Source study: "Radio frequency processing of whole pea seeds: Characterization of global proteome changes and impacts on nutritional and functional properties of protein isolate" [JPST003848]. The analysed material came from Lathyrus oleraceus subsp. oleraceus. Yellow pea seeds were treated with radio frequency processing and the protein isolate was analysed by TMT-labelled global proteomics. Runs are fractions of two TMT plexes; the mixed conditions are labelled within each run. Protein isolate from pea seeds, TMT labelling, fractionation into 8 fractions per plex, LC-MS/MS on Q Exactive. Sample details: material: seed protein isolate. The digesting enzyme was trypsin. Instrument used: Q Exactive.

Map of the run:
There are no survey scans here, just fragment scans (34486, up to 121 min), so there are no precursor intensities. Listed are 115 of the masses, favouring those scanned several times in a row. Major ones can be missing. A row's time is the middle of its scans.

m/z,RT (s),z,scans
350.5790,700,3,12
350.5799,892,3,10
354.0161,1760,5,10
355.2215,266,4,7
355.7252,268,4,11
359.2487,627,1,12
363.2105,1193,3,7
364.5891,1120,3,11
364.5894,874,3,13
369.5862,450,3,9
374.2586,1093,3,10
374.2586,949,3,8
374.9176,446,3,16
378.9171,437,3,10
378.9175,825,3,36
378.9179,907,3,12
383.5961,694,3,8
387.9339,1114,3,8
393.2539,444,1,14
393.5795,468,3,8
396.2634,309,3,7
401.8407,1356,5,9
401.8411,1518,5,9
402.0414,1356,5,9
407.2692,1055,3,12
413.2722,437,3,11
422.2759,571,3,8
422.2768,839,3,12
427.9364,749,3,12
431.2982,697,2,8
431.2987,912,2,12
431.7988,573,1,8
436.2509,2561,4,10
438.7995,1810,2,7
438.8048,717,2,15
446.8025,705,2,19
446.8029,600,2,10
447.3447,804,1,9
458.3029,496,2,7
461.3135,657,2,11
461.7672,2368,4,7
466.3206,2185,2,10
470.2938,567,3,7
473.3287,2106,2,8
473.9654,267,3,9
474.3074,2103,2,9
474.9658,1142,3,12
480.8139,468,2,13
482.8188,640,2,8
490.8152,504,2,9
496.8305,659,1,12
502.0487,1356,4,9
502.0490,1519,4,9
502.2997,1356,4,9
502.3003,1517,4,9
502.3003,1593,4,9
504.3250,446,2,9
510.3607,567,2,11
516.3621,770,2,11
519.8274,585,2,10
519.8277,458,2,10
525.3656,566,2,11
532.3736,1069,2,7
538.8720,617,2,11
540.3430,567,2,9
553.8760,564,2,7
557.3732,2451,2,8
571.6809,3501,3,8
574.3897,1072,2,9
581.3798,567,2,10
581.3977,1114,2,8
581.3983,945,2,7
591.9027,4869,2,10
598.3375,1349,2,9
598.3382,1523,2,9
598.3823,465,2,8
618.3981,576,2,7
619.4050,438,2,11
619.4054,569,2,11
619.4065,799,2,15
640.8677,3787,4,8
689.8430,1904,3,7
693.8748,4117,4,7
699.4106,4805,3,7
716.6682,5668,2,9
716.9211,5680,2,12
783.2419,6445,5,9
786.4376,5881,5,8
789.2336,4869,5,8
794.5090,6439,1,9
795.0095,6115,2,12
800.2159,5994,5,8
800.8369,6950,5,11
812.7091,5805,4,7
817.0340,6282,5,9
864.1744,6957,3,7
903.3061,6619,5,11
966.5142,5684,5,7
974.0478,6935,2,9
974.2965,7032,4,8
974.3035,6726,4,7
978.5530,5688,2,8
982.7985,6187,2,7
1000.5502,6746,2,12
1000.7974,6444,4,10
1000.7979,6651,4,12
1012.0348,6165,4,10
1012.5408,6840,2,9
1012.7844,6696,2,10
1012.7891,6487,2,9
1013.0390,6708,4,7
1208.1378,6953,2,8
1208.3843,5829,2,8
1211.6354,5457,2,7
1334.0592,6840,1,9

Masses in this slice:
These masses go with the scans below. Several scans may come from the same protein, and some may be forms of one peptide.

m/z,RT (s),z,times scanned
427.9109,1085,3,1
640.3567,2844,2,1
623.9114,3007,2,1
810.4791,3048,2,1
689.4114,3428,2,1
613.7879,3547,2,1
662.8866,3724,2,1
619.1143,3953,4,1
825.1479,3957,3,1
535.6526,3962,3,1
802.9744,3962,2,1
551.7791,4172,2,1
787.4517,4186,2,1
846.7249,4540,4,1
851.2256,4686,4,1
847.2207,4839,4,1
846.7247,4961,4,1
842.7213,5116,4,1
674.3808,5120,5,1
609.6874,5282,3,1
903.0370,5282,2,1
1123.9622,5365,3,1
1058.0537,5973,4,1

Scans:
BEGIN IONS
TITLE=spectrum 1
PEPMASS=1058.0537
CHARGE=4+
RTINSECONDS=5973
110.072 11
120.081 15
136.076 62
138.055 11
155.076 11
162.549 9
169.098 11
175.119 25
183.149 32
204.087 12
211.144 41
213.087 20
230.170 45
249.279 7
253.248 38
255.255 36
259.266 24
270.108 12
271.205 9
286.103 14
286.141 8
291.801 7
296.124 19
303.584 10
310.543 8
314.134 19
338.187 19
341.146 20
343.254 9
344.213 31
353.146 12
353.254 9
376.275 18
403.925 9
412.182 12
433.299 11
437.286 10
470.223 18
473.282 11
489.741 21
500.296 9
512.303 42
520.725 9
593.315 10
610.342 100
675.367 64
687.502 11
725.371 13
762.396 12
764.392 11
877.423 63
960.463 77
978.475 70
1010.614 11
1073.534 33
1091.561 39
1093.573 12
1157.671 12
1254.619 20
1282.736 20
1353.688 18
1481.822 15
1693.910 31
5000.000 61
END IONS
Annotation: 175.119 y1 +R; 473.282 y5; 610.342 y6 +H; 725.371 y7 +D; 1282.736 y12; 1481.822 y14 +QA; 1693.910 y16 +PD; 344.213 b1 +(+229.16)-N; 512.303 b3 +PA; 675.367 b4 +Y; 762.396 b5 +S; 877.423 b6 +D; 978.475 b7 +T; 1091.561 b8 +L; 1254.619 b9 +Y; 1353.688 b10 +V; 593.315 y6-NH3; 960.463 b7-H2O; 169.098 internal PA; 183.149 internal PL-CO; 211.144 internal PL; 213.087 internal PD; 270.108 internal GPD; 296.124 internal PDT-H2O; 314.134 internal PDT; 341.146 internal PDQ; 412.182 internal PDQA; 110.072 imm. H; 120.081 imm. F; 136.076 imm. Y; 230.170 tag ion
Possible peptides:
1. (+229.16)-NPAYSDTLYVAPLIGPDTVSTMPDQALLAFIDHGAVAR (90%)

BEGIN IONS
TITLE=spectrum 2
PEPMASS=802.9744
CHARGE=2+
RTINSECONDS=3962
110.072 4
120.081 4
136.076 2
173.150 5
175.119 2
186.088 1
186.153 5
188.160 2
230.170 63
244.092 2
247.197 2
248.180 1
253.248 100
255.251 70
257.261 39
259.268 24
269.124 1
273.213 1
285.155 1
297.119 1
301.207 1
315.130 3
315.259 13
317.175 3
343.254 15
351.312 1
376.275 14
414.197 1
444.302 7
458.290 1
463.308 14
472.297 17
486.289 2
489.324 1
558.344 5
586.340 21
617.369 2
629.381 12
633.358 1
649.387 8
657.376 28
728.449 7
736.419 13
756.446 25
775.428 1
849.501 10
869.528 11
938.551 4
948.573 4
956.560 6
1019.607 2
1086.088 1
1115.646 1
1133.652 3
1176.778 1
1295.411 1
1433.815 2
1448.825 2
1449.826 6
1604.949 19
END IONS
Annotation: 376.275 y1 +K(+229.16); 463.308 y2 +S; 649.387 y3 +W; 736.419 y4 +S; 849.501 y5 +L; 948.573 y6 +V; 1019.607 y7 +A; 1133.652 y8 +N; 343.254 b1 +(+229.16)-L; 472.297 b2 +E; 586.340 b3 +N; 657.376 b4 +A; 756.446 b5 +V; 869.528 b6 +L; 956.560 b7 +S; 1115.646 y8-H2O; 938.551 b7-H2O; 315.259 a1; 444.302 a2; 558.344 a3; 629.381 a4; 728.449 a5; 1604.949 p; 285.155 internal NAV; 297.119 internal ENA-H2O; 315.130 internal ENA; 414.197 internal ENAV; 230.170 tag ion
Possible peptides:
1. (+229.16)-LENAVLSWSK(+229.16) (99%)

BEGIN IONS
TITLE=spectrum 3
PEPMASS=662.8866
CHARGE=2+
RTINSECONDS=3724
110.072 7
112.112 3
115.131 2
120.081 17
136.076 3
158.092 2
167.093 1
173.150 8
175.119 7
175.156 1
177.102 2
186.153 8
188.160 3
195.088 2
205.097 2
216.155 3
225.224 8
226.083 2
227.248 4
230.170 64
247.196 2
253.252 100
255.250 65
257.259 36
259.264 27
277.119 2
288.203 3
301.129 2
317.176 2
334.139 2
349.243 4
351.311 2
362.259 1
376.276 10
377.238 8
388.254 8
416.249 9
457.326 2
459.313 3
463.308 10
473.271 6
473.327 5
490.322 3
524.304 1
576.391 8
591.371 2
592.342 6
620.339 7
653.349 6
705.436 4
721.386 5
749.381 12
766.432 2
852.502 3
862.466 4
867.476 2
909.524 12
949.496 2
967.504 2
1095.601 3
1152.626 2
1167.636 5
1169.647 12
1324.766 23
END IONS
Annotation: 376.276 y1 +K(+229.16); 463.308 y2 +S; 576.391 y3 +L; 705.436 y4 +E; 852.502 y5 +F; 909.524 y6 +G; 416.249 b1 +(+229.16)-W; 473.271 b2 +G; 620.339 b3 +F; 749.381 b4 +E; 862.466 b5 +L; 949.496 b6 +S; 388.254 a1; 592.342 a3; 721.386 a4; 1324.766 p; 120.081 imm. F; 230.170 tag ion
Possible peptides:
1. (+229.16)-WGFELSK(+229.16) (99%)

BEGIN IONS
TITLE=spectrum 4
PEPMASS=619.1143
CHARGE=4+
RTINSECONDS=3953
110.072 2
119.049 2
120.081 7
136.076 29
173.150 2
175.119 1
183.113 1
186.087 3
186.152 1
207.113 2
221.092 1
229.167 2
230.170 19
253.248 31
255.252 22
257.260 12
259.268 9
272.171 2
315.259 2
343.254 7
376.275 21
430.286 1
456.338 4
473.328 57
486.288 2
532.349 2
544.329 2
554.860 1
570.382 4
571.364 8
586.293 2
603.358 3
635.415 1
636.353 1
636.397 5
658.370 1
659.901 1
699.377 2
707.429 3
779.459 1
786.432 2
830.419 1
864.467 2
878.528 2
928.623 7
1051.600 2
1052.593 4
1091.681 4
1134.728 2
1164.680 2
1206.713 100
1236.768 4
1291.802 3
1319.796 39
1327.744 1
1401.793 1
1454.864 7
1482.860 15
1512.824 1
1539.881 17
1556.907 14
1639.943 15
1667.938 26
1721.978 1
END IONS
Annotation: 376.275 y1 +K(+229.16); 473.328 y2 +P; 636.397 y3 +Y; 707.429 y4 +A; 343.254 b1 +(+229.16)-L; 456.338 b2 +I; 571.364 b3 +D; 928.623 b4 +K(+229.16); 1091.681 b5 +Y; 1206.713 b6 +D; 1319.796 b7 +L; 1482.860 b8 +Y; 1539.881 b9 +G; 1667.938 b10 +Q; 315.259 a1; 1291.802 a7; 1454.864 a8; 1639.943 a10; 186.087 internal GQ; 221.092 internal YG; 636.353 internal DK(+229.16)Y; 136.076 imm. Y; 230.170 tag ion
Possible peptides:
1. (+229.16)-LIDK(+229.16)YDLYGQVAYPK(+229.16) (99%)

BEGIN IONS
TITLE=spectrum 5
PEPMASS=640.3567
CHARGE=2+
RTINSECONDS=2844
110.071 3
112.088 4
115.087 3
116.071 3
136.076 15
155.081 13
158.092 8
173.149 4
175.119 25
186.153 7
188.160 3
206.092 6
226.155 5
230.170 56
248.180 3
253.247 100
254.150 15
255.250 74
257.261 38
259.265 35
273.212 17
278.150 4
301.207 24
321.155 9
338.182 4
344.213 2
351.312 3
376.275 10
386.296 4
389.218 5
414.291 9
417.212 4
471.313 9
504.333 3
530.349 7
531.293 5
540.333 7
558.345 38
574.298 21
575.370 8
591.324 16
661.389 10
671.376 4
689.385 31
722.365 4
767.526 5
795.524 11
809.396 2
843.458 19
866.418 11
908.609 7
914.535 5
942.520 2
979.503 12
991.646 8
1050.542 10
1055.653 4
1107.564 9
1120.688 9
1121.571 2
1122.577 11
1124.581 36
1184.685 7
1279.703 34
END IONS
Annotation: 175.119 y1 +R; 338.182 y2 +Y; 591.324 y5 +PGV; 722.365 y6 +M; 809.396 y7 +S; 866.418 y8 +G; 979.503 y9 +L; 301.207 b1 +(+229.16)-A; 414.291 b2 +L; 471.313 b3 +G; 558.345 b4 +S; 689.385 b5 +M; 843.458 b7 +PG; 942.520 b8 +V; 158.092 y1-NH3; 321.155 y2-NH3; 574.298 y5-NH3; 540.333 b4-H2O; 671.376 b5-H2O; 273.212 a1; 386.296 a2; 530.349 a4; 661.389 a5; 914.535 a8; 1279.703 p; 254.150 internal PGV; 417.212 internal PGVY; 112.088 imm. R-NH3; 136.076 imm. Y; 230.170 tag ion
Possible peptides:
1. (+229.16)-ALGSMPGVYR (99%)

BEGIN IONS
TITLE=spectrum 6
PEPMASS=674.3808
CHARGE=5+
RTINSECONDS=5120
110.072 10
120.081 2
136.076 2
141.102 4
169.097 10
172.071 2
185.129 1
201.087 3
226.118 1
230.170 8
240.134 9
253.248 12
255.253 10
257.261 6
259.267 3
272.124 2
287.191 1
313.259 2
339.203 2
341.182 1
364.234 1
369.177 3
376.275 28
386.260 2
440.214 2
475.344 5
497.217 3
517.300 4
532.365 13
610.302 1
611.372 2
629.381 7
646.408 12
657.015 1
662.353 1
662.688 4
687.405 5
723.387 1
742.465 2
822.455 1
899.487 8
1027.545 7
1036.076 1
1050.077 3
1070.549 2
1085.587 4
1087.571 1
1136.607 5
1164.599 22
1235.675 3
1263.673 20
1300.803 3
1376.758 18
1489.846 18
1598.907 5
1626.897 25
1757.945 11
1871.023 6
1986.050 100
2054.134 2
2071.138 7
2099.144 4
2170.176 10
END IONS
Annotation: 376.275 y1 +K(+229.16); 475.344 y2 +V; 532.365 y3 +G; 646.408 y4 +N; 287.191 b1 +(+229.16)-G; 386.260 b2 +V; 517.300 b3 +M; 687.405 b5 +LG; 899.487 b7 +PD; 1027.545 b8 +Q; 1164.599 b9 +H; 1263.673 b10 +V; 1376.758 b11 +I; 1489.846 b12 +L; 1626.897 b13 +H; 1757.945 b14 +M; 1871.023 b15 +L; 1986.050 b16 +D; 662.688 b16^3; 2099.144 b17 +I; 1050.077 b17^2; 2170.176 b18 +A; 1085.587 b18^2; 629.381 y4-NH3; 742.465 y5-NH3; 1136.607 a9; 1235.675 a10; 1598.907 a13; 2071.138 a17; 141.102 internal AP-CO; 169.097 internal AP; 172.071 internal NG; 185.129 internal IA; 201.087 internal AE; 240.134 internal APA; 272.124 internal AAE; 364.234 internal ILH; 369.177 internal PAAE; 440.214 internal PAAEA; 497.217 internal HMLD; 110.072 imm. H; 230.170 tag ion
Possible peptides:
1. (+229.16)-GVMLGPDQHVILHMLDIAPAAEALNGVK(+229.16) (99%)

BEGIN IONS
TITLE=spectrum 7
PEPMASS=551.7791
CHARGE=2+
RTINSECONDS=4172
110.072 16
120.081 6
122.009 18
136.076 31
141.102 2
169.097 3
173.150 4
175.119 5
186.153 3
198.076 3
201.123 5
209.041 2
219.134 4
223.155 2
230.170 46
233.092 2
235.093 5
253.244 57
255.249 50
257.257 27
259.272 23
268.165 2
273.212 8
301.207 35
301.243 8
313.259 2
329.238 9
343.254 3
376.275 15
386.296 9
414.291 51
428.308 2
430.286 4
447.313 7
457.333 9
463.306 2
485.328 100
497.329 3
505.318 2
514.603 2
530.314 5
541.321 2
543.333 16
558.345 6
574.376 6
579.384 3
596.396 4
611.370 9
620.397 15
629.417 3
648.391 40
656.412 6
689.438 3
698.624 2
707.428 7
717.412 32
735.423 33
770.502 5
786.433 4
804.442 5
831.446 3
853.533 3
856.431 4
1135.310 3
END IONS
Annotation: 219.134 y2 +LS; 301.207 b1 +[+229.1629]-A; 414.291 b2 +L; 485.328 b3 +A; 648.391 b4 +Y; 735.423 b5 +S; 201.123 y2-H2O; 717.412 b5-H2O; 273.212 a1; 386.296 a2; 457.333 a3; 620.397 a4; 707.428 a5; 136.076 imm. Y; 230.170 tag ion
Possible peptides:
1. [+229.1629]-ALAYSC[+45.9877]LS (90%)

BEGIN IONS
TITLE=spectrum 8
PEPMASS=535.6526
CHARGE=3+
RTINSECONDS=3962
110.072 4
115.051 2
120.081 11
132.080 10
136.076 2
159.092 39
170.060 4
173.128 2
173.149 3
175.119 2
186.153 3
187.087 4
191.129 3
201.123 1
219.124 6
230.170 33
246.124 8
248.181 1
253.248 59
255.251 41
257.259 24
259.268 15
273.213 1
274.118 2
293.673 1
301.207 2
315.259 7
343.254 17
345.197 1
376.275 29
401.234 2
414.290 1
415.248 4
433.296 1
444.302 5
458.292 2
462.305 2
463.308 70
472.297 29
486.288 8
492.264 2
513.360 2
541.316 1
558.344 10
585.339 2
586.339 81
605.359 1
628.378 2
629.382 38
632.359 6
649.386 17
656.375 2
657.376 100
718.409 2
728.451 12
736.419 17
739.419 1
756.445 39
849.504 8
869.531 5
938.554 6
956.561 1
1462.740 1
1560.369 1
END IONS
Same neutral mass as scan 2, in a different charge state and at about the same time. Shared peaks include that scan's b5, b6, b7, y1, y2, y3, y4 and y5.
Annotation: 376.275 y1 +K(+229.16); 463.308 y2 +S; 649.386 y3 +W; 736.419 y4 +S; 849.504 y5 +L; 343.254 b1 +(+229.16)-L; 472.297 b2 +E; 586.339 b3 +N; 657.376 b4 +A; 756.445 b5 +V; 869.531 b6 +L; 956.561 b7 +S; 632.359 y3-NH3; 718.409 y4-H2O; 739.419 b5-NH3; 938.554 b7-H2O; 315.259 a1; 444.302 a2; 558.344 a3; 629.382 a4; 728.451 a5; 173.128 internal LS-CO; 201.123 internal LS; 246.124 internal SW-CO; 274.118 internal SW; 159.092 imm. W; 230.170 tag ion
Possible peptides:
1. (+229.16)-LENAVLSWSK(+229.16) (99%)

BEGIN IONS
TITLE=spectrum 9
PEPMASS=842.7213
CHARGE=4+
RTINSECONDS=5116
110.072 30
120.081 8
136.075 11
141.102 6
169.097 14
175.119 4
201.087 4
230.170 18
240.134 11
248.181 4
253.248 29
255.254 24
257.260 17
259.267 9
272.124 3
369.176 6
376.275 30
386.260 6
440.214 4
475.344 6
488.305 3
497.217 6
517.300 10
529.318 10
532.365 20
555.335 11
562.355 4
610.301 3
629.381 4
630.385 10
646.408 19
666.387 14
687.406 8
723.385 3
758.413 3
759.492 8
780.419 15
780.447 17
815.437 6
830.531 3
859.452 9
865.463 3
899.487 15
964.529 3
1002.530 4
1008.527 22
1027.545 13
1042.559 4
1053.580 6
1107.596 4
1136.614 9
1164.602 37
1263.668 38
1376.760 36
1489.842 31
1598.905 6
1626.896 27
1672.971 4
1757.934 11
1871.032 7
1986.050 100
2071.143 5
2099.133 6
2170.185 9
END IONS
Same neutral mass as scan 6, at another charge and at about the same time. Shared peaks include that scan's b15, b16, b17, b18, y1, y2, y3 and y4.
Annotation: 376.275 y1 +K(+229.16); 475.344 y2 +V; 532.365 y3 +G; 646.408 y4 +N; 759.492 y5 +L; 830.531 y6 +A; 386.260 b2 +(+229.16)-GV; 517.300 b3 +M; 630.385 b4 +L; 687.406 b5 +G; 899.487 b7 +PD; 1027.545 b8 +Q; 1164.602 b9 +H; 1263.668 b10 +V; 1376.760 b11 +I; 1489.842 b12 +L; 1626.896 b13 +H; 1757.934 b14 +M; 1871.032 b15 +L; 1986.050 b16 +D; 2099.133 b17 +I; 2170.185 b18 +A; 629.381 y4-NH3; 1136.614 a9; 1598.905 a13; 2071.143 a17; 141.102 internal AP-CO; 169.097 internal AP; 201.087 internal AE; 240.134 internal APA; 272.124 internal AAE; 369.176 internal PAAE; 440.214 internal PAAEA; 497.217 internal HMLD; 110.072 imm. H; 230.170 tag ion
Possible peptides:
1. (+229.16)-GVMLGPDQHVILHMLDIAPAAEALNGVK(+229.16) (99%)

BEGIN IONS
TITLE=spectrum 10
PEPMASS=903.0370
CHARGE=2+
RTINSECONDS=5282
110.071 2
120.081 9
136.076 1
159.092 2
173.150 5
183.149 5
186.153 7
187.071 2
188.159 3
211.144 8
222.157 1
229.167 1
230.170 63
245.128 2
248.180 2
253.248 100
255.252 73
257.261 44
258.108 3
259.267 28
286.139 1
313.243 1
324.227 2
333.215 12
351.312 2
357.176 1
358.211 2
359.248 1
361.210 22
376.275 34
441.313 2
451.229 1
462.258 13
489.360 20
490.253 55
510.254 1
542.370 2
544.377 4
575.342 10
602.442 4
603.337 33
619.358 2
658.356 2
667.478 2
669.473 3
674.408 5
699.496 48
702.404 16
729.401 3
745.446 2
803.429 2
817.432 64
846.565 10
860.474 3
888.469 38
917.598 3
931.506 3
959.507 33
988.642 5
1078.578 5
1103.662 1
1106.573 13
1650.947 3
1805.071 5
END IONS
Annotation: 376.275 y1 +K(+229.16); 489.360 y2 +L; 602.442 y3 +L; 699.496 y4 +P; 846.565 y5 +F; 917.598 y6 +A; 988.642 y7 +A; 1103.662 y8 +D; 361.210 b1 +(+229.16)-M; 490.253 b2 +E; 603.337 b3 +L; 702.404 b4 +V; 817.432 b5 +D; 888.469 b6 +A; 959.507 b7 +A; 1106.573 b8 +F; 359.248 y1-NH3; 333.215 a1; 462.258 a2; 575.342 a3; 674.408 a4; 860.474 a6; 931.506 a7; 1078.578 a8; 1805.071 p; 183.149 internal PL-CO; 187.071 internal DA; 211.144 internal PL; 245.128 internal FP; 258.108 internal DAA; 286.139 internal VDA; 324.227 internal PLL; 357.176 internal VDAA; 358.211 internal FPL; 120.081 imm. F; 230.170 tag ion
Possible peptides:
1. (+229.16)-MELVDAAFPLLK(+229.16) (99%)

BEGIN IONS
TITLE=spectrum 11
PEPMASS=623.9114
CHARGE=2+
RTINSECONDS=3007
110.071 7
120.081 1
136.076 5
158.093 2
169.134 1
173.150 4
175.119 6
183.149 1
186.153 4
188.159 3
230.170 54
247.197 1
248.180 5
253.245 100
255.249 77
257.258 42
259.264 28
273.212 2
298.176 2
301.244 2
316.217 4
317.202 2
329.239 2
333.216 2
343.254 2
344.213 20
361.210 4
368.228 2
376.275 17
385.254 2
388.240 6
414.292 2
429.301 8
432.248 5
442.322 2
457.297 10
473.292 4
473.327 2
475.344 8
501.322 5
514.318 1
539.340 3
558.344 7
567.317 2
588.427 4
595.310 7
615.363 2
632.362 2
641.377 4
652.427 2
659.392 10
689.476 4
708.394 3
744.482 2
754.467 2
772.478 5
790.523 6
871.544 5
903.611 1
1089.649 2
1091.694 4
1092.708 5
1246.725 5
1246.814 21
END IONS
Annotation: 376.275 y1 +K(+229.16); 475.344 y2 +V; 588.427 y3 +L; 689.476 y4 +T; 790.523 y5 +T; 903.611 y6 +I; 344.213 b1 +(+229.16)-N; 457.297 b2 +I; 558.344 b3 +T; 659.392 b4 +T; 772.478 b5 +L; 871.544 b6 +V; 641.377 b4-H2O; 754.467 b5-H2O; 316.217 a1; 429.301 a2; 744.482 a5; 1246.814 p; 230.170 tag ion
Possible peptides:
1. (+229.16)-NITTLVK(+229.16) (99%)

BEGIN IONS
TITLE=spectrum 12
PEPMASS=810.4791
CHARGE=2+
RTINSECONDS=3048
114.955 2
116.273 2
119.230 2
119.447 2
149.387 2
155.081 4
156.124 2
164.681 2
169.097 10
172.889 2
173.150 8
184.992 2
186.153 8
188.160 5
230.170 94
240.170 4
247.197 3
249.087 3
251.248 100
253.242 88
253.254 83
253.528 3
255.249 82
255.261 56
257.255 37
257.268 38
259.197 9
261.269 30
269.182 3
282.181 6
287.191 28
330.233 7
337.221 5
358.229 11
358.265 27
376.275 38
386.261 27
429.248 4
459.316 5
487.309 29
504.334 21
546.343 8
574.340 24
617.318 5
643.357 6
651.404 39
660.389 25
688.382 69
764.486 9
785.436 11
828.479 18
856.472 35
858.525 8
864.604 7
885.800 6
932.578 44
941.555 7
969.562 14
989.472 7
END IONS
Annotation: 376.275 y1 +K(+229.16); 504.334 y2 +Q; 651.404 y3 +F; 764.486 y4 +I; 932.578 y6 +PA; 287.191 b1 +(+229.16)-G; 386.261 b2 +V; 487.309 b3 +T; 574.340 b4 +S; 688.382 b5 +N; 785.436 b6 +P; 856.472 b7 +A; 969.562 b8 +I; 259.197 a1; 358.265 a2; 459.316 a3; 546.343 a4; 660.389 a5; 828.479 a7; 941.555 a8; 282.181 internal PAI; 429.248 internal PAIF; 230.170 tag ion
Possible peptides:
1. (+229.16)-GVTSNPAIFQK(+229.16) (99%)

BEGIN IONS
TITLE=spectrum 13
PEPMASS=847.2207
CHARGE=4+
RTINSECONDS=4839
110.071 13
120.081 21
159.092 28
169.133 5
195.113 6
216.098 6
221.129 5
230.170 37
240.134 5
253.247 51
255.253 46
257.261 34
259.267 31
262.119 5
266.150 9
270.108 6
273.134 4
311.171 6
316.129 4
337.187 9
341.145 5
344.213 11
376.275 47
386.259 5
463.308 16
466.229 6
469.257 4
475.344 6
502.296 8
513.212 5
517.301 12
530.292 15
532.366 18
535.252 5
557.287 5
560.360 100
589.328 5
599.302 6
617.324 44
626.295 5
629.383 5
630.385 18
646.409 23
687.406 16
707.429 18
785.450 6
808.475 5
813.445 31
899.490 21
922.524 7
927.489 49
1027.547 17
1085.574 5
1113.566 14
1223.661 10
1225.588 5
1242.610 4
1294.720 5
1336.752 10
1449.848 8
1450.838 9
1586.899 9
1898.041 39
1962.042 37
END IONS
Annotation: 376.275 y1 +K(+229.16); 475.344 y2 +V; 532.366 y3 +G; 646.409 y4 +N; 386.259 b2 +(+229.16)-GV; 517.301 b3 +M; 630.385 b4 +L; 687.406 b5 +G; 899.490 b7 +PD; 1027.547 b8 +Q; 1223.661 b10 +PV; 1336.752 b11 +I; 1586.899 b13 +LH; 1962.042 b16 +M(+15.99)LD; 629.383 y4-NH3; 1294.720 y11-NH3; 1898.041 b16-CH4SO; 240.134 internal PAA; 266.150 internal PPA; 270.108 internal GPD; 337.187 internal PPAA; 341.145 internal PDQ; 466.229 internal PPAAE; 513.212 internal HM(+15.99)LD; 110.071 imm. H; 230.170 tag ion
Possible peptides:
1. (+229.16)-GVMLGPDQPVILHM(+15.99)LDIPPAAESLNGVK(+229.16) (99%)
Likely also present: (+229.16)-NWSPVNWEETFNTFPSK(+229.16) (3+), giving 463.308 y2; 530.292 b2; 560.360 y3; 617.324 b3; 707.429 y4; 808.475 y5; 813.445 b5; 922.524 y6; 927.489 b6; 1113.566 b7; 1242.610 b8

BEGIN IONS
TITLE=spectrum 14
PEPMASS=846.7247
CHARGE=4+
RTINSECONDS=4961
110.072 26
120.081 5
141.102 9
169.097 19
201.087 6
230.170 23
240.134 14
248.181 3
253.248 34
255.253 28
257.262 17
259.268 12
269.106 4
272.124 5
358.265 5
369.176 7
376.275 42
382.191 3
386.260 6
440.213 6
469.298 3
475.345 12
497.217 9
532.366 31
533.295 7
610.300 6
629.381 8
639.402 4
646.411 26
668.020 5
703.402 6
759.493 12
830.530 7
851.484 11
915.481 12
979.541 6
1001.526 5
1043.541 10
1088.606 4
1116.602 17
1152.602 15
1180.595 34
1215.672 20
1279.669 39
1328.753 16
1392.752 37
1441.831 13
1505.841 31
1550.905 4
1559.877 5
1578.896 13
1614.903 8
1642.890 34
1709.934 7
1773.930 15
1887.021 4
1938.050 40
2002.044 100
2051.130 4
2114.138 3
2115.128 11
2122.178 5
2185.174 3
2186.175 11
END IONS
Relative to scan 6, the neutral mass is about 16.00 Da heavier. Shared peaks include scan 6's b2, y1, y2, y3 and y4. Shifted by that mass: that scan's b3 to 533.295, b5 to 703.402, b7 to 915.481, b8 to 1043.541, b9 to 1180.595.
Annotation: 376.275 y1 +K(+229.16); 475.345 y2 +V; 532.366 y3 +G; 646.411 y4 +N; 759.493 y5 +L; 830.530 y6 +A; 386.260 b2 +(+229.16)-GV; 533.295 b3 +M(+15.99); 703.402 b5 +LG; 915.481 b7 +PD; 1043.541 b8 +Q; 1180.595 b9 +H; 1279.669 b10 +V; 1392.752 b11 +I; 1505.841 b12 +L; 1642.890 b13 +H; 1773.930 b14 +M; 1887.021 b15 +L; 2002.044 b16 +D; 1001.526 b16^2; 668.020 b16^3; 2115.128 b17 +I; 2186.175 b18 +A; 629.381 y4-NH3; 469.298 b3-CH4SO; 639.402 b5-CH4SO; 851.484 b7-CH4SO; 979.541 b8-CH4SO; 1116.602 b9-CH4SO; 1215.672 b10-CH4SO; 1328.753 b11-CH4SO; 1441.831 b12-CH4SO; 1578.896 b13-CH4SO; 1709.934 b14-CH4SO; 1938.050 b16-CH4SO; 2051.130 b17-CH4SO; 2122.178 b18-CH4SO; 358.265 a2; 1152.602 a9; 1614.903 a13; 141.102 internal AP-CO; 169.097 internal AP; 201.087 internal AE; 240.134 internal APA; 269.106 internal HM; 272.124 internal AAE; 369.176 internal PAAE; 382.191 internal LHM; 440.213 internal PAAEA; 497.217 internal HMLD; 110.072 imm. H; 230.170 tag ion
Possible peptides:
1. (+229.16)-GVM(+15.99)LGPDQHVILHMLDIAPAAEALNGVK(+229.16) (99%)

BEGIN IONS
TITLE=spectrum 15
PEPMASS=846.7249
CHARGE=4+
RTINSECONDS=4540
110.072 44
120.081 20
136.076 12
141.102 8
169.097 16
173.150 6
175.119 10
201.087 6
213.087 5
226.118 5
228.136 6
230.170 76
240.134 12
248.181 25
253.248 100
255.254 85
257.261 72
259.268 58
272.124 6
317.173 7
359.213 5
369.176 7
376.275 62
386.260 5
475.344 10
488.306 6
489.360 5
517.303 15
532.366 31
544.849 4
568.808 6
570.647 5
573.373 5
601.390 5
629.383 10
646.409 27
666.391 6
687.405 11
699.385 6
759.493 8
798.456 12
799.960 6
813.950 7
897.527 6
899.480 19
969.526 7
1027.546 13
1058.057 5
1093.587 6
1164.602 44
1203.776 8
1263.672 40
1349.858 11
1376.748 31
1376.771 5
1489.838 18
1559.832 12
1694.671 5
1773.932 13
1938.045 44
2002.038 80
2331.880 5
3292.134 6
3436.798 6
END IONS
Same precursor as scan 14, but 7 min earlier. A modification may sit on another residue here, which would move the fragments between the two sites. Shared peaks include that scan's b2, b14, b16, y1, y2, y3, y4 and y5.
Annotation: 376.275 y1 +K(+229.16); 475.344 y2 +V; 532.366 y3 +G; 646.409 y4 +N; 759.493 y5 +L; 386.260 b2 +(+229.16)-GV; 517.303 b3 +M; 687.405 b5 +LG; 899.480 b7 +PD; 1027.546 b8 +Q; 1164.602 b9 +H; 1263.672 b10 +V; 1376.748 b11 +I; 1489.838 b12 +L; 813.950 b13^2 +H; 1773.932 b14 +M(+15.99); 2002.038 b16 +LD; 1058.057 b17^2 +I; 1093.587 b18^2 +A; 629.383 y4-NH3; 1938.045 b16-CH4SO; 141.102 internal AP-CO; 169.097 internal AP; 201.087 internal AE; 213.087 internal PD; 228.136 internal LN; 240.134 internal APA; 272.124 internal AAE; 369.176 internal PAAE; 110.072 imm. H; 230.170 tag ion
Possible peptides:
1. (+229.16)-GVMLGPDQHVILHM(+15.99)LDIAPAAEALNGVK(+229.16) (99%)

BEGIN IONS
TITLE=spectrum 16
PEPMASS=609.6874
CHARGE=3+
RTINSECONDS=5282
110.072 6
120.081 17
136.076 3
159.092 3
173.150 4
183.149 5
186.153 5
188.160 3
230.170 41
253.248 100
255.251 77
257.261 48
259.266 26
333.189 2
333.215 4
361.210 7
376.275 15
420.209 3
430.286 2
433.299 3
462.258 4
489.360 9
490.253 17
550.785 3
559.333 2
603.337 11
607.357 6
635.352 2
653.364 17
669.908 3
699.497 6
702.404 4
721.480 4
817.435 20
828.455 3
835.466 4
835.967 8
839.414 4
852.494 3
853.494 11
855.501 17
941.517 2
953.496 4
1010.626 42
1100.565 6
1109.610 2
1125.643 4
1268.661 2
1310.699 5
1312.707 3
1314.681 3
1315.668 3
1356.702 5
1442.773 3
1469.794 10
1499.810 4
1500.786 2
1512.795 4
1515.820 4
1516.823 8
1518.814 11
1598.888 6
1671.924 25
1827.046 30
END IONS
Annotation: 376.275 y1 +K(+229.16); 489.360 y2 +L; 699.497 y4 +PL; 1125.643 y8; 361.210 b1 +(+229.16)-M; 490.253 b2 +E; 603.337 b3 +L; 702.404 b4 +V; 839.414 b5 +D(+21.98); 333.215 a1; 462.258 a2; 1827.046 p; 120.081 imm. F; 230.170 tag ion
Possible peptides:
1. (+229.16)-MELVDAAFPLLK(+229.16) plus a sodium ion in place of a proton (+21.982 Da), site not determined (40%)

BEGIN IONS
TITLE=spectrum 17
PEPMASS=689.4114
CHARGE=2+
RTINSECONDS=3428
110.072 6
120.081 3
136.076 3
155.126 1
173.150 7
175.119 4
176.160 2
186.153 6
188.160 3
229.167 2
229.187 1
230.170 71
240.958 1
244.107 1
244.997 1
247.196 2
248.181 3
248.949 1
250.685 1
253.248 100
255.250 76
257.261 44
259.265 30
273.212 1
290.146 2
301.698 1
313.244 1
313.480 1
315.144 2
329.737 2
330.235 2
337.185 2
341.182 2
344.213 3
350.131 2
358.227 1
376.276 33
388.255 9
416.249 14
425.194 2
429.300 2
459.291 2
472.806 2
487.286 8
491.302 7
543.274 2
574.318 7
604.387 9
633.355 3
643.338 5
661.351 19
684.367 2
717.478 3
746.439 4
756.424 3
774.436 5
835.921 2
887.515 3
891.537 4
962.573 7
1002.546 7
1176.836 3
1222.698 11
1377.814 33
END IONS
Annotation: 376.276 y1 +K(+229.16); 491.302 y2 +D; 604.387 y3 +I; 717.478 y4 +I; 891.537 y6 +SS; 962.573 y7 +A; 416.249 b1 +(+229.16)-W; 487.286 b2 +A; 574.318 b3 +S; 661.351 b4 +S; 774.436 b5 +I; 887.515 b6 +I; 1002.546 b7 +D; 643.338 b4-H2O; 756.424 b5-H2O; 388.255 a1; 459.291 a2; 633.355 a4; 746.439 a5; 1377.814 p; 230.170 tag ion
Possible peptides:
1. (+229.16)-WASSIIDK(+229.16) (99%)

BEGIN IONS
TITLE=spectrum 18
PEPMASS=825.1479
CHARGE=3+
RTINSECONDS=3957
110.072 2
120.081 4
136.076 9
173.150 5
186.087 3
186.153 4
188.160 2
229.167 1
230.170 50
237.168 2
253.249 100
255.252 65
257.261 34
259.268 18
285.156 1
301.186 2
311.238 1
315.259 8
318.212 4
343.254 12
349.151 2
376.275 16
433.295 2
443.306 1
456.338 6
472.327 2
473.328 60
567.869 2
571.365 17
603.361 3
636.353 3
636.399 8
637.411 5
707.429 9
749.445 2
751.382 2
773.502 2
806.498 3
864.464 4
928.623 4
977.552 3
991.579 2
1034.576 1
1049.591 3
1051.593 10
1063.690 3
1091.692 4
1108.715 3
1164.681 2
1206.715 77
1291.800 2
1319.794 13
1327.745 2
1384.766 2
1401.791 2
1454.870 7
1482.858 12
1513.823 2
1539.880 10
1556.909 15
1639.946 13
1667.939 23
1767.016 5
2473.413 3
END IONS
The same neutral mass as scan 4, in a different charge state and at about the same time. Recurring here: that scan's b6, b7, b8, b9, b10, y1, y2 and y4.
Annotation: 376.275 y1 +K(+229.16); 473.328 y2 +P; 237.168 y2^2; 707.429 y4 +AY; 806.498 y5 +V; 991.579 y7 +GQ; 343.254 b1 +(+229.16)-L; 456.338 b2 +I; 571.365 b3 +D; 928.623 b4 +K(+229.16); 1091.692 b5 +Y; 1206.715 b6 +D; 1319.794 b7 +L; 1482.858 b8 +Y; 1539.880 b9 +G; 1667.939 b10 +Q; 1767.016 b11 +V; 1049.591 b14^2 +AYP; 315.259 a1; 1063.690 a5; 1291.800 a7; 1454.870 a8; 1639.946 a10; 186.087 internal GQ; 285.156 internal GQV; 349.151 internal YGQ; 636.353 internal DK(+229.16)Y; 749.445 internal IDK(+229.16)Y; 751.382 internal DK(+229.16)YD; 136.076 imm. Y; 230.170 tag ion
Possible peptides:
1. (+229.16)-LIDK(+229.16)YDLYGQVAYPK(+229.16) (99%)

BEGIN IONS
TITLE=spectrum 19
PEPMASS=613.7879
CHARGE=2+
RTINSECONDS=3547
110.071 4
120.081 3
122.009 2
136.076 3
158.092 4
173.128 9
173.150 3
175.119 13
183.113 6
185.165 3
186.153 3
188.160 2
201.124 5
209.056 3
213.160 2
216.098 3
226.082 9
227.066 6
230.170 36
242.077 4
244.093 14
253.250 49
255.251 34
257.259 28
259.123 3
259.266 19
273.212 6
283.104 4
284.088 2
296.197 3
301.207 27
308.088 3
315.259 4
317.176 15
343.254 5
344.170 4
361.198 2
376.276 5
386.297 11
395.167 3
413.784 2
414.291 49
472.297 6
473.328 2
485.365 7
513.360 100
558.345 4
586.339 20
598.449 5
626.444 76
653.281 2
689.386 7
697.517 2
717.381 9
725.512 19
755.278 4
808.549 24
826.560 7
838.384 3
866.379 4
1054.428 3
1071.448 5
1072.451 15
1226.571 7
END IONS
Annotation: 175.119 y1 +R; 361.198 y2 +W; 755.278 y5 +NMC[+45.9877]; 343.254 b1 +[+229.1629]-L; 472.297 b2 +E; 586.339 b3 +N; 717.381 b4 +M; 866.379 b5 +C[+45.9877]; 158.092 y1-NH3; 344.170 y2-NH3; 315.259 a1; 558.345 a3; 689.386 a4; 838.384 a5; 1226.571 p; 230.170 tag ion
Possible peptides:
1. [+229.1629]-LENMC[+45.9877]WR (90%)

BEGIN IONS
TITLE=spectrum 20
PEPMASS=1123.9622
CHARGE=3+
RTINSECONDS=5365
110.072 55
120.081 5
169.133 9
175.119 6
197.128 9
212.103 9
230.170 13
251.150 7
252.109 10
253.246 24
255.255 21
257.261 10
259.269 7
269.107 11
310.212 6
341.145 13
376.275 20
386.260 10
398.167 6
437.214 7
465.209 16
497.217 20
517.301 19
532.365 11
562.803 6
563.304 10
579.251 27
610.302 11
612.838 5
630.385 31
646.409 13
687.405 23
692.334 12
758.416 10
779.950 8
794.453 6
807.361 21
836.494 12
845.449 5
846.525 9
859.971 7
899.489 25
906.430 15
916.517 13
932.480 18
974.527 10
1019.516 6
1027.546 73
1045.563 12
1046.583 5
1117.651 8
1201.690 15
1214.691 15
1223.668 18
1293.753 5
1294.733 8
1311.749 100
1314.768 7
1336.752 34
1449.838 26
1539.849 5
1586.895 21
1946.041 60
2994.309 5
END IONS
Relative to scan 13, the neutral mass is about 15.99 Da lighter. Shared peaks include that scan's b7, b8, b10, b11, b13, y1, y3 and y4. Shifted by that mass: that scan's b16 to 1946.041.
Annotation: 376.275 y1 +K(+229.16); 532.365 y3 +GV; 646.409 y4 +N; 846.525 y6 +SL; 1117.651 y9 +AAE; 1214.691 y10 +P; 1311.749 y11 +P; 1539.849 y13 +DI; 386.260 b2 +(+229.16)-GV; 517.301 b3 +M; 630.385 b4 +L; 687.405 b5 +G; 899.489 b7 +PD; 1027.546 b8 +Q; 1223.668 b10 +PV; 1336.752 b11 +I; 1449.838 b12 +L; 1586.895 b13 +H; 1946.041 b16 +MLD; 1294.733 y11-NH3; 169.133 internal PV-CO; 197.128 internal PV; 251.150 internal LH; 269.107 internal HM; 310.212 internal PVI; 341.145 internal PDQ; 398.167 internal GPDQ; 497.217 internal HMLD; 110.072 imm. H; 230.170 tag ion
Possible peptides:
1. (+229.16)-GVMLGPDQPVILHMLDIPPAAESLNGVK(+229.16) (99%)

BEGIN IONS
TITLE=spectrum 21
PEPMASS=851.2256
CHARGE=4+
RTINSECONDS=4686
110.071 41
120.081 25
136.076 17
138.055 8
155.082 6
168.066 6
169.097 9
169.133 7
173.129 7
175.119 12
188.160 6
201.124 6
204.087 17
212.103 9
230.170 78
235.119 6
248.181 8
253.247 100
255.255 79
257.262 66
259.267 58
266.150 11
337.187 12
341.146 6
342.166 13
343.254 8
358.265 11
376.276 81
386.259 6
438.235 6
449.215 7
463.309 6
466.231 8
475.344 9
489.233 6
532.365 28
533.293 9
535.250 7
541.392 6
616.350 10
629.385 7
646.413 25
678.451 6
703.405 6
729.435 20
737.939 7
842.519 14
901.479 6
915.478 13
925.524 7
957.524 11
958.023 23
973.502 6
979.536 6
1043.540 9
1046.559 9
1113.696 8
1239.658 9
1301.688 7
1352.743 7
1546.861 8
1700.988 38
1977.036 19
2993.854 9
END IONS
Relative to scan 13, the neutral mass is about 16.02 Da heavier. The peaks in common include that scan's b2, y1, y2, y3 and y4. Shifted by that mass: that scan's b10 to 1239.658, b11 to 1352.743.
Annotation: 376.276 y1 +K(+229.16); 475.344 y2 +V; 532.365 y3 +G; 646.413 y4 +N; 386.259 b2 +(+229.16)-GV; 533.293 b3 +M(+15.99); 703.405 b5 +LG; 915.478 b7 +PD; 1043.540 b8 +Q; 1239.658 b10 +PV; 1352.743 b11 +I; 629.385 y4-NH3; 979.536 b8-CH4SO; 358.265 a2; 266.150 internal PPA; 337.187 internal PPAA; 341.146 internal PDQ; 466.231 internal PPAAE; 110.071 imm. H; 230.170 tag ion
Possible peptides:
1. (+229.16)-GVM(+15.99)LGPDQPVILHM(+15.99)LDIPPAAESLNGVK(+229.16) (90%)

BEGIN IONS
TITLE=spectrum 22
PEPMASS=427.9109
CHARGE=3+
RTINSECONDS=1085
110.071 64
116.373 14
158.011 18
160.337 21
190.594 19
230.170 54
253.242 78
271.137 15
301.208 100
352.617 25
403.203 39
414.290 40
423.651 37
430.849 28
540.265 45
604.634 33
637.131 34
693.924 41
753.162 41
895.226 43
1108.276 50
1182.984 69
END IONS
Annotation: 403.203 y3 +NNR; 540.265 y4 +H; 301.208 b1 +(+229.16)-A; 414.290 b2 +I; 110.071 imm. H; 230.170 tag ion
Possible peptides:
1. (+229.16)-AISQLHNNR (95%)

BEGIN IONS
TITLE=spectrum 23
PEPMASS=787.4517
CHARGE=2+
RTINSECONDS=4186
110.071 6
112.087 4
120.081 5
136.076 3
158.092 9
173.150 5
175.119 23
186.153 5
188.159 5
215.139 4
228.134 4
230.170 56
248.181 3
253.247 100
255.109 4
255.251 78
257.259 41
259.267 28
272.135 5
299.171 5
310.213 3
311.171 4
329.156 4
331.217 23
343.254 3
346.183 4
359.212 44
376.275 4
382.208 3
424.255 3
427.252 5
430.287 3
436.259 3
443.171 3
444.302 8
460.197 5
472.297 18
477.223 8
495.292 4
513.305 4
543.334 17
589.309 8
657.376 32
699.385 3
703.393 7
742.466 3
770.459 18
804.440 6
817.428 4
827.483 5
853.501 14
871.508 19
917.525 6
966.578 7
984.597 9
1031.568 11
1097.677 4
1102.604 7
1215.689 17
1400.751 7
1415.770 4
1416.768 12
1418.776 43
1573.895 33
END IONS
Annotation: 175.119 y1 +R; 346.183 y3 +GN; 477.223 y4 +M; 703.393 y6 +LI; 804.440 y7 +T; 917.525 y8 +L; 1031.568 y9 +N; 1102.604 y10 +A; 1215.689 y11 +L; 359.212 b1 +(+229.16)-E; 472.297 b2 +L; 543.334 b3 +A; 657.376 b4 +N; 770.459 b5 +L; 871.508 b6 +T; 984.597 b7 +L; 1097.677 b8 +I; 158.092 y1-NH3; 272.135 y2-NH3; 329.156 y3-NH3; 460.197 y4-NH3; 853.501 b6-H2O; 966.578 b7-H2O; 331.217 a1; 444.302 a2; 742.466 a5; 1573.895 p; 299.171 internal LAN; 112.087 imm. R-NH3; 230.170 tag ion
Possible peptides:
1. (+229.16)-ELANLTLIMGNR (99%)

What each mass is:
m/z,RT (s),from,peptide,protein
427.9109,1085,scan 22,(+229.16)-AISQLHNNR,Sucrose-phosphate synthase (A0A9D4X7K4)
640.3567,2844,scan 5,(+229.16)-ALGSMPGVYR,Sucrose-phosphate synthase (A0A9D4X7K4)
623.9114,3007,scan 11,(+229.16)-NITTLVK(+229.16),Sucrose-phosphate synthase (A0A9D4X7K4)
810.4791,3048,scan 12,(+229.16)-GVTSNPAIFQK(+229.16),Transaldolase (A0A9D5B6T3)
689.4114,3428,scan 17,(+229.16)-WASSIIDK(+229.16),Sucrose-phosphate synthase (A0A9D4X7K4)
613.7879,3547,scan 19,[+229.1629]-LENMC[+45.9877]WR,Sucrose-phosphate synthase (A0A9D4X7K4)
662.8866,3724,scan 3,(+229.16)-WGFELSK(+229.16),Sucrose-phosphate synthase (A0A9D4X7K4)
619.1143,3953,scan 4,(+229.16)-LIDK(+229.16)YDLYGQVAYPK(+229.16),Sucrose-phosphate synthase (A0A9D4X7K4)
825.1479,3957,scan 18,(+229.16)-LIDK(+229.16)YDLYGQVAYPK(+229.16),Sucrose-phosphate synthase (A0A9D4X7K4)
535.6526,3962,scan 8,(+229.16)-LENAVLSWSK(+229.16),Sucrose-phosphate synthase (A0A9D4X7K4)
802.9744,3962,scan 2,(+229.16)-LENAVLSWSK(+229.16),Sucrose-phosphate synthase (A0A9D4X7K4)
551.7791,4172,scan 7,[+229.1629]-ALAYSC[+45.9877]LS,a variant or close relative of Malate dehydrogenase (A0A9D4W9U4)
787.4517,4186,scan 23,(+229.16)-ELANLTLIMGNR,Sucrose-phosphate synthase (A0A9D4X7K4)
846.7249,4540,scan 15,(+229.16)-GVMLGPDQHVILHM(+15.99)LDIAPAAEALNGVK(+229.16),a variant or close relative of Malate dehydrogenase (A0A9D4W9U4)
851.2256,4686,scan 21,(+229.16)-GVM(+15.99)LGPDQPVILHM(+15.99)LDIPPAAESLNGVK(+229.16),Malate dehydrogenase (A0A9D4W9U4)
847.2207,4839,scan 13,(+229.16)-GVMLGPDQPVILHM(+15.99)LDIPPAAESLNGVK(+229.16),Malate dehydrogenase (A0A9D4W9U4)
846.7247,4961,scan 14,(+229.16)-GVM(+15.99)LGPDQHVILHMLDIAPAAEALNGVK(+229.16),a variant or close relative of Malate dehydrogenase (A0A9D4W9U4)
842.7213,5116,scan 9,(+229.16)-GVMLGPDQHVILHMLDIAPAAEALNGVK(+229.16),a variant or close relative of Malate dehydrogenase (A0A9D4W9U4)
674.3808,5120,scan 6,(+229.16)-GVMLGPDQHVILHMLDIAPAAEALNGVK(+229.16),a variant or close relative of Malate dehydrogenase (A0A9D4W9U4)
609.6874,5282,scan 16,"(+229.16)-MELVDAAFPLLK(+229.16), carrying a sodium ion in place of a proton (+21.982 Da) at an undetermined site (only a guess)","Malate dehydrogenase (A0A9D4W9U4), if the peptide is right"
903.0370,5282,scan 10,(+229.16)-MELVDAAFPLLK(+229.16),Malate dehydrogenase (A0A9D4W9U4)
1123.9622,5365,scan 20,(+229.16)-GVMLGPDQPVILHMLDIPPAAESLNGVK(+229.16),Malate dehydrogenase (A0A9D4W9U4)
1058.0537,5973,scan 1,(+229.16)-NPAYSDTLYVAPLIGPDTVSTMPDQALLAFIDHGAVAR,Transaldolase (A0A9D5B6T3)

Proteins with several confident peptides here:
- Scans 1 and 12: 2 peptides of Transaldolase (KIW84_036279, A0A9D5B6T3). These scans cover residues 115-125 and 345-382 of its 452 residues.
- Scans 2, 3, 4, 5, 8, 11, 17, 18, 19, 22 and 23: 9 peptides of Sucrose-phosphate synthase (KIW84_041248, A0A9D4X7K4). These scans cover residues 74-80, 210-219, 496-502, 512-523, 543-557, 742-751, 893-900, 979-985 and 1018-1026 of its 1065 residues.
- Scans 6, 7, 9, 10, 13, 14, 15, 20 and 21: 4 peptides of Malate dehydrogenase (KIW84_063357, A0A9D4W9U4) or of its close relatives. Scan 16 may belong here too.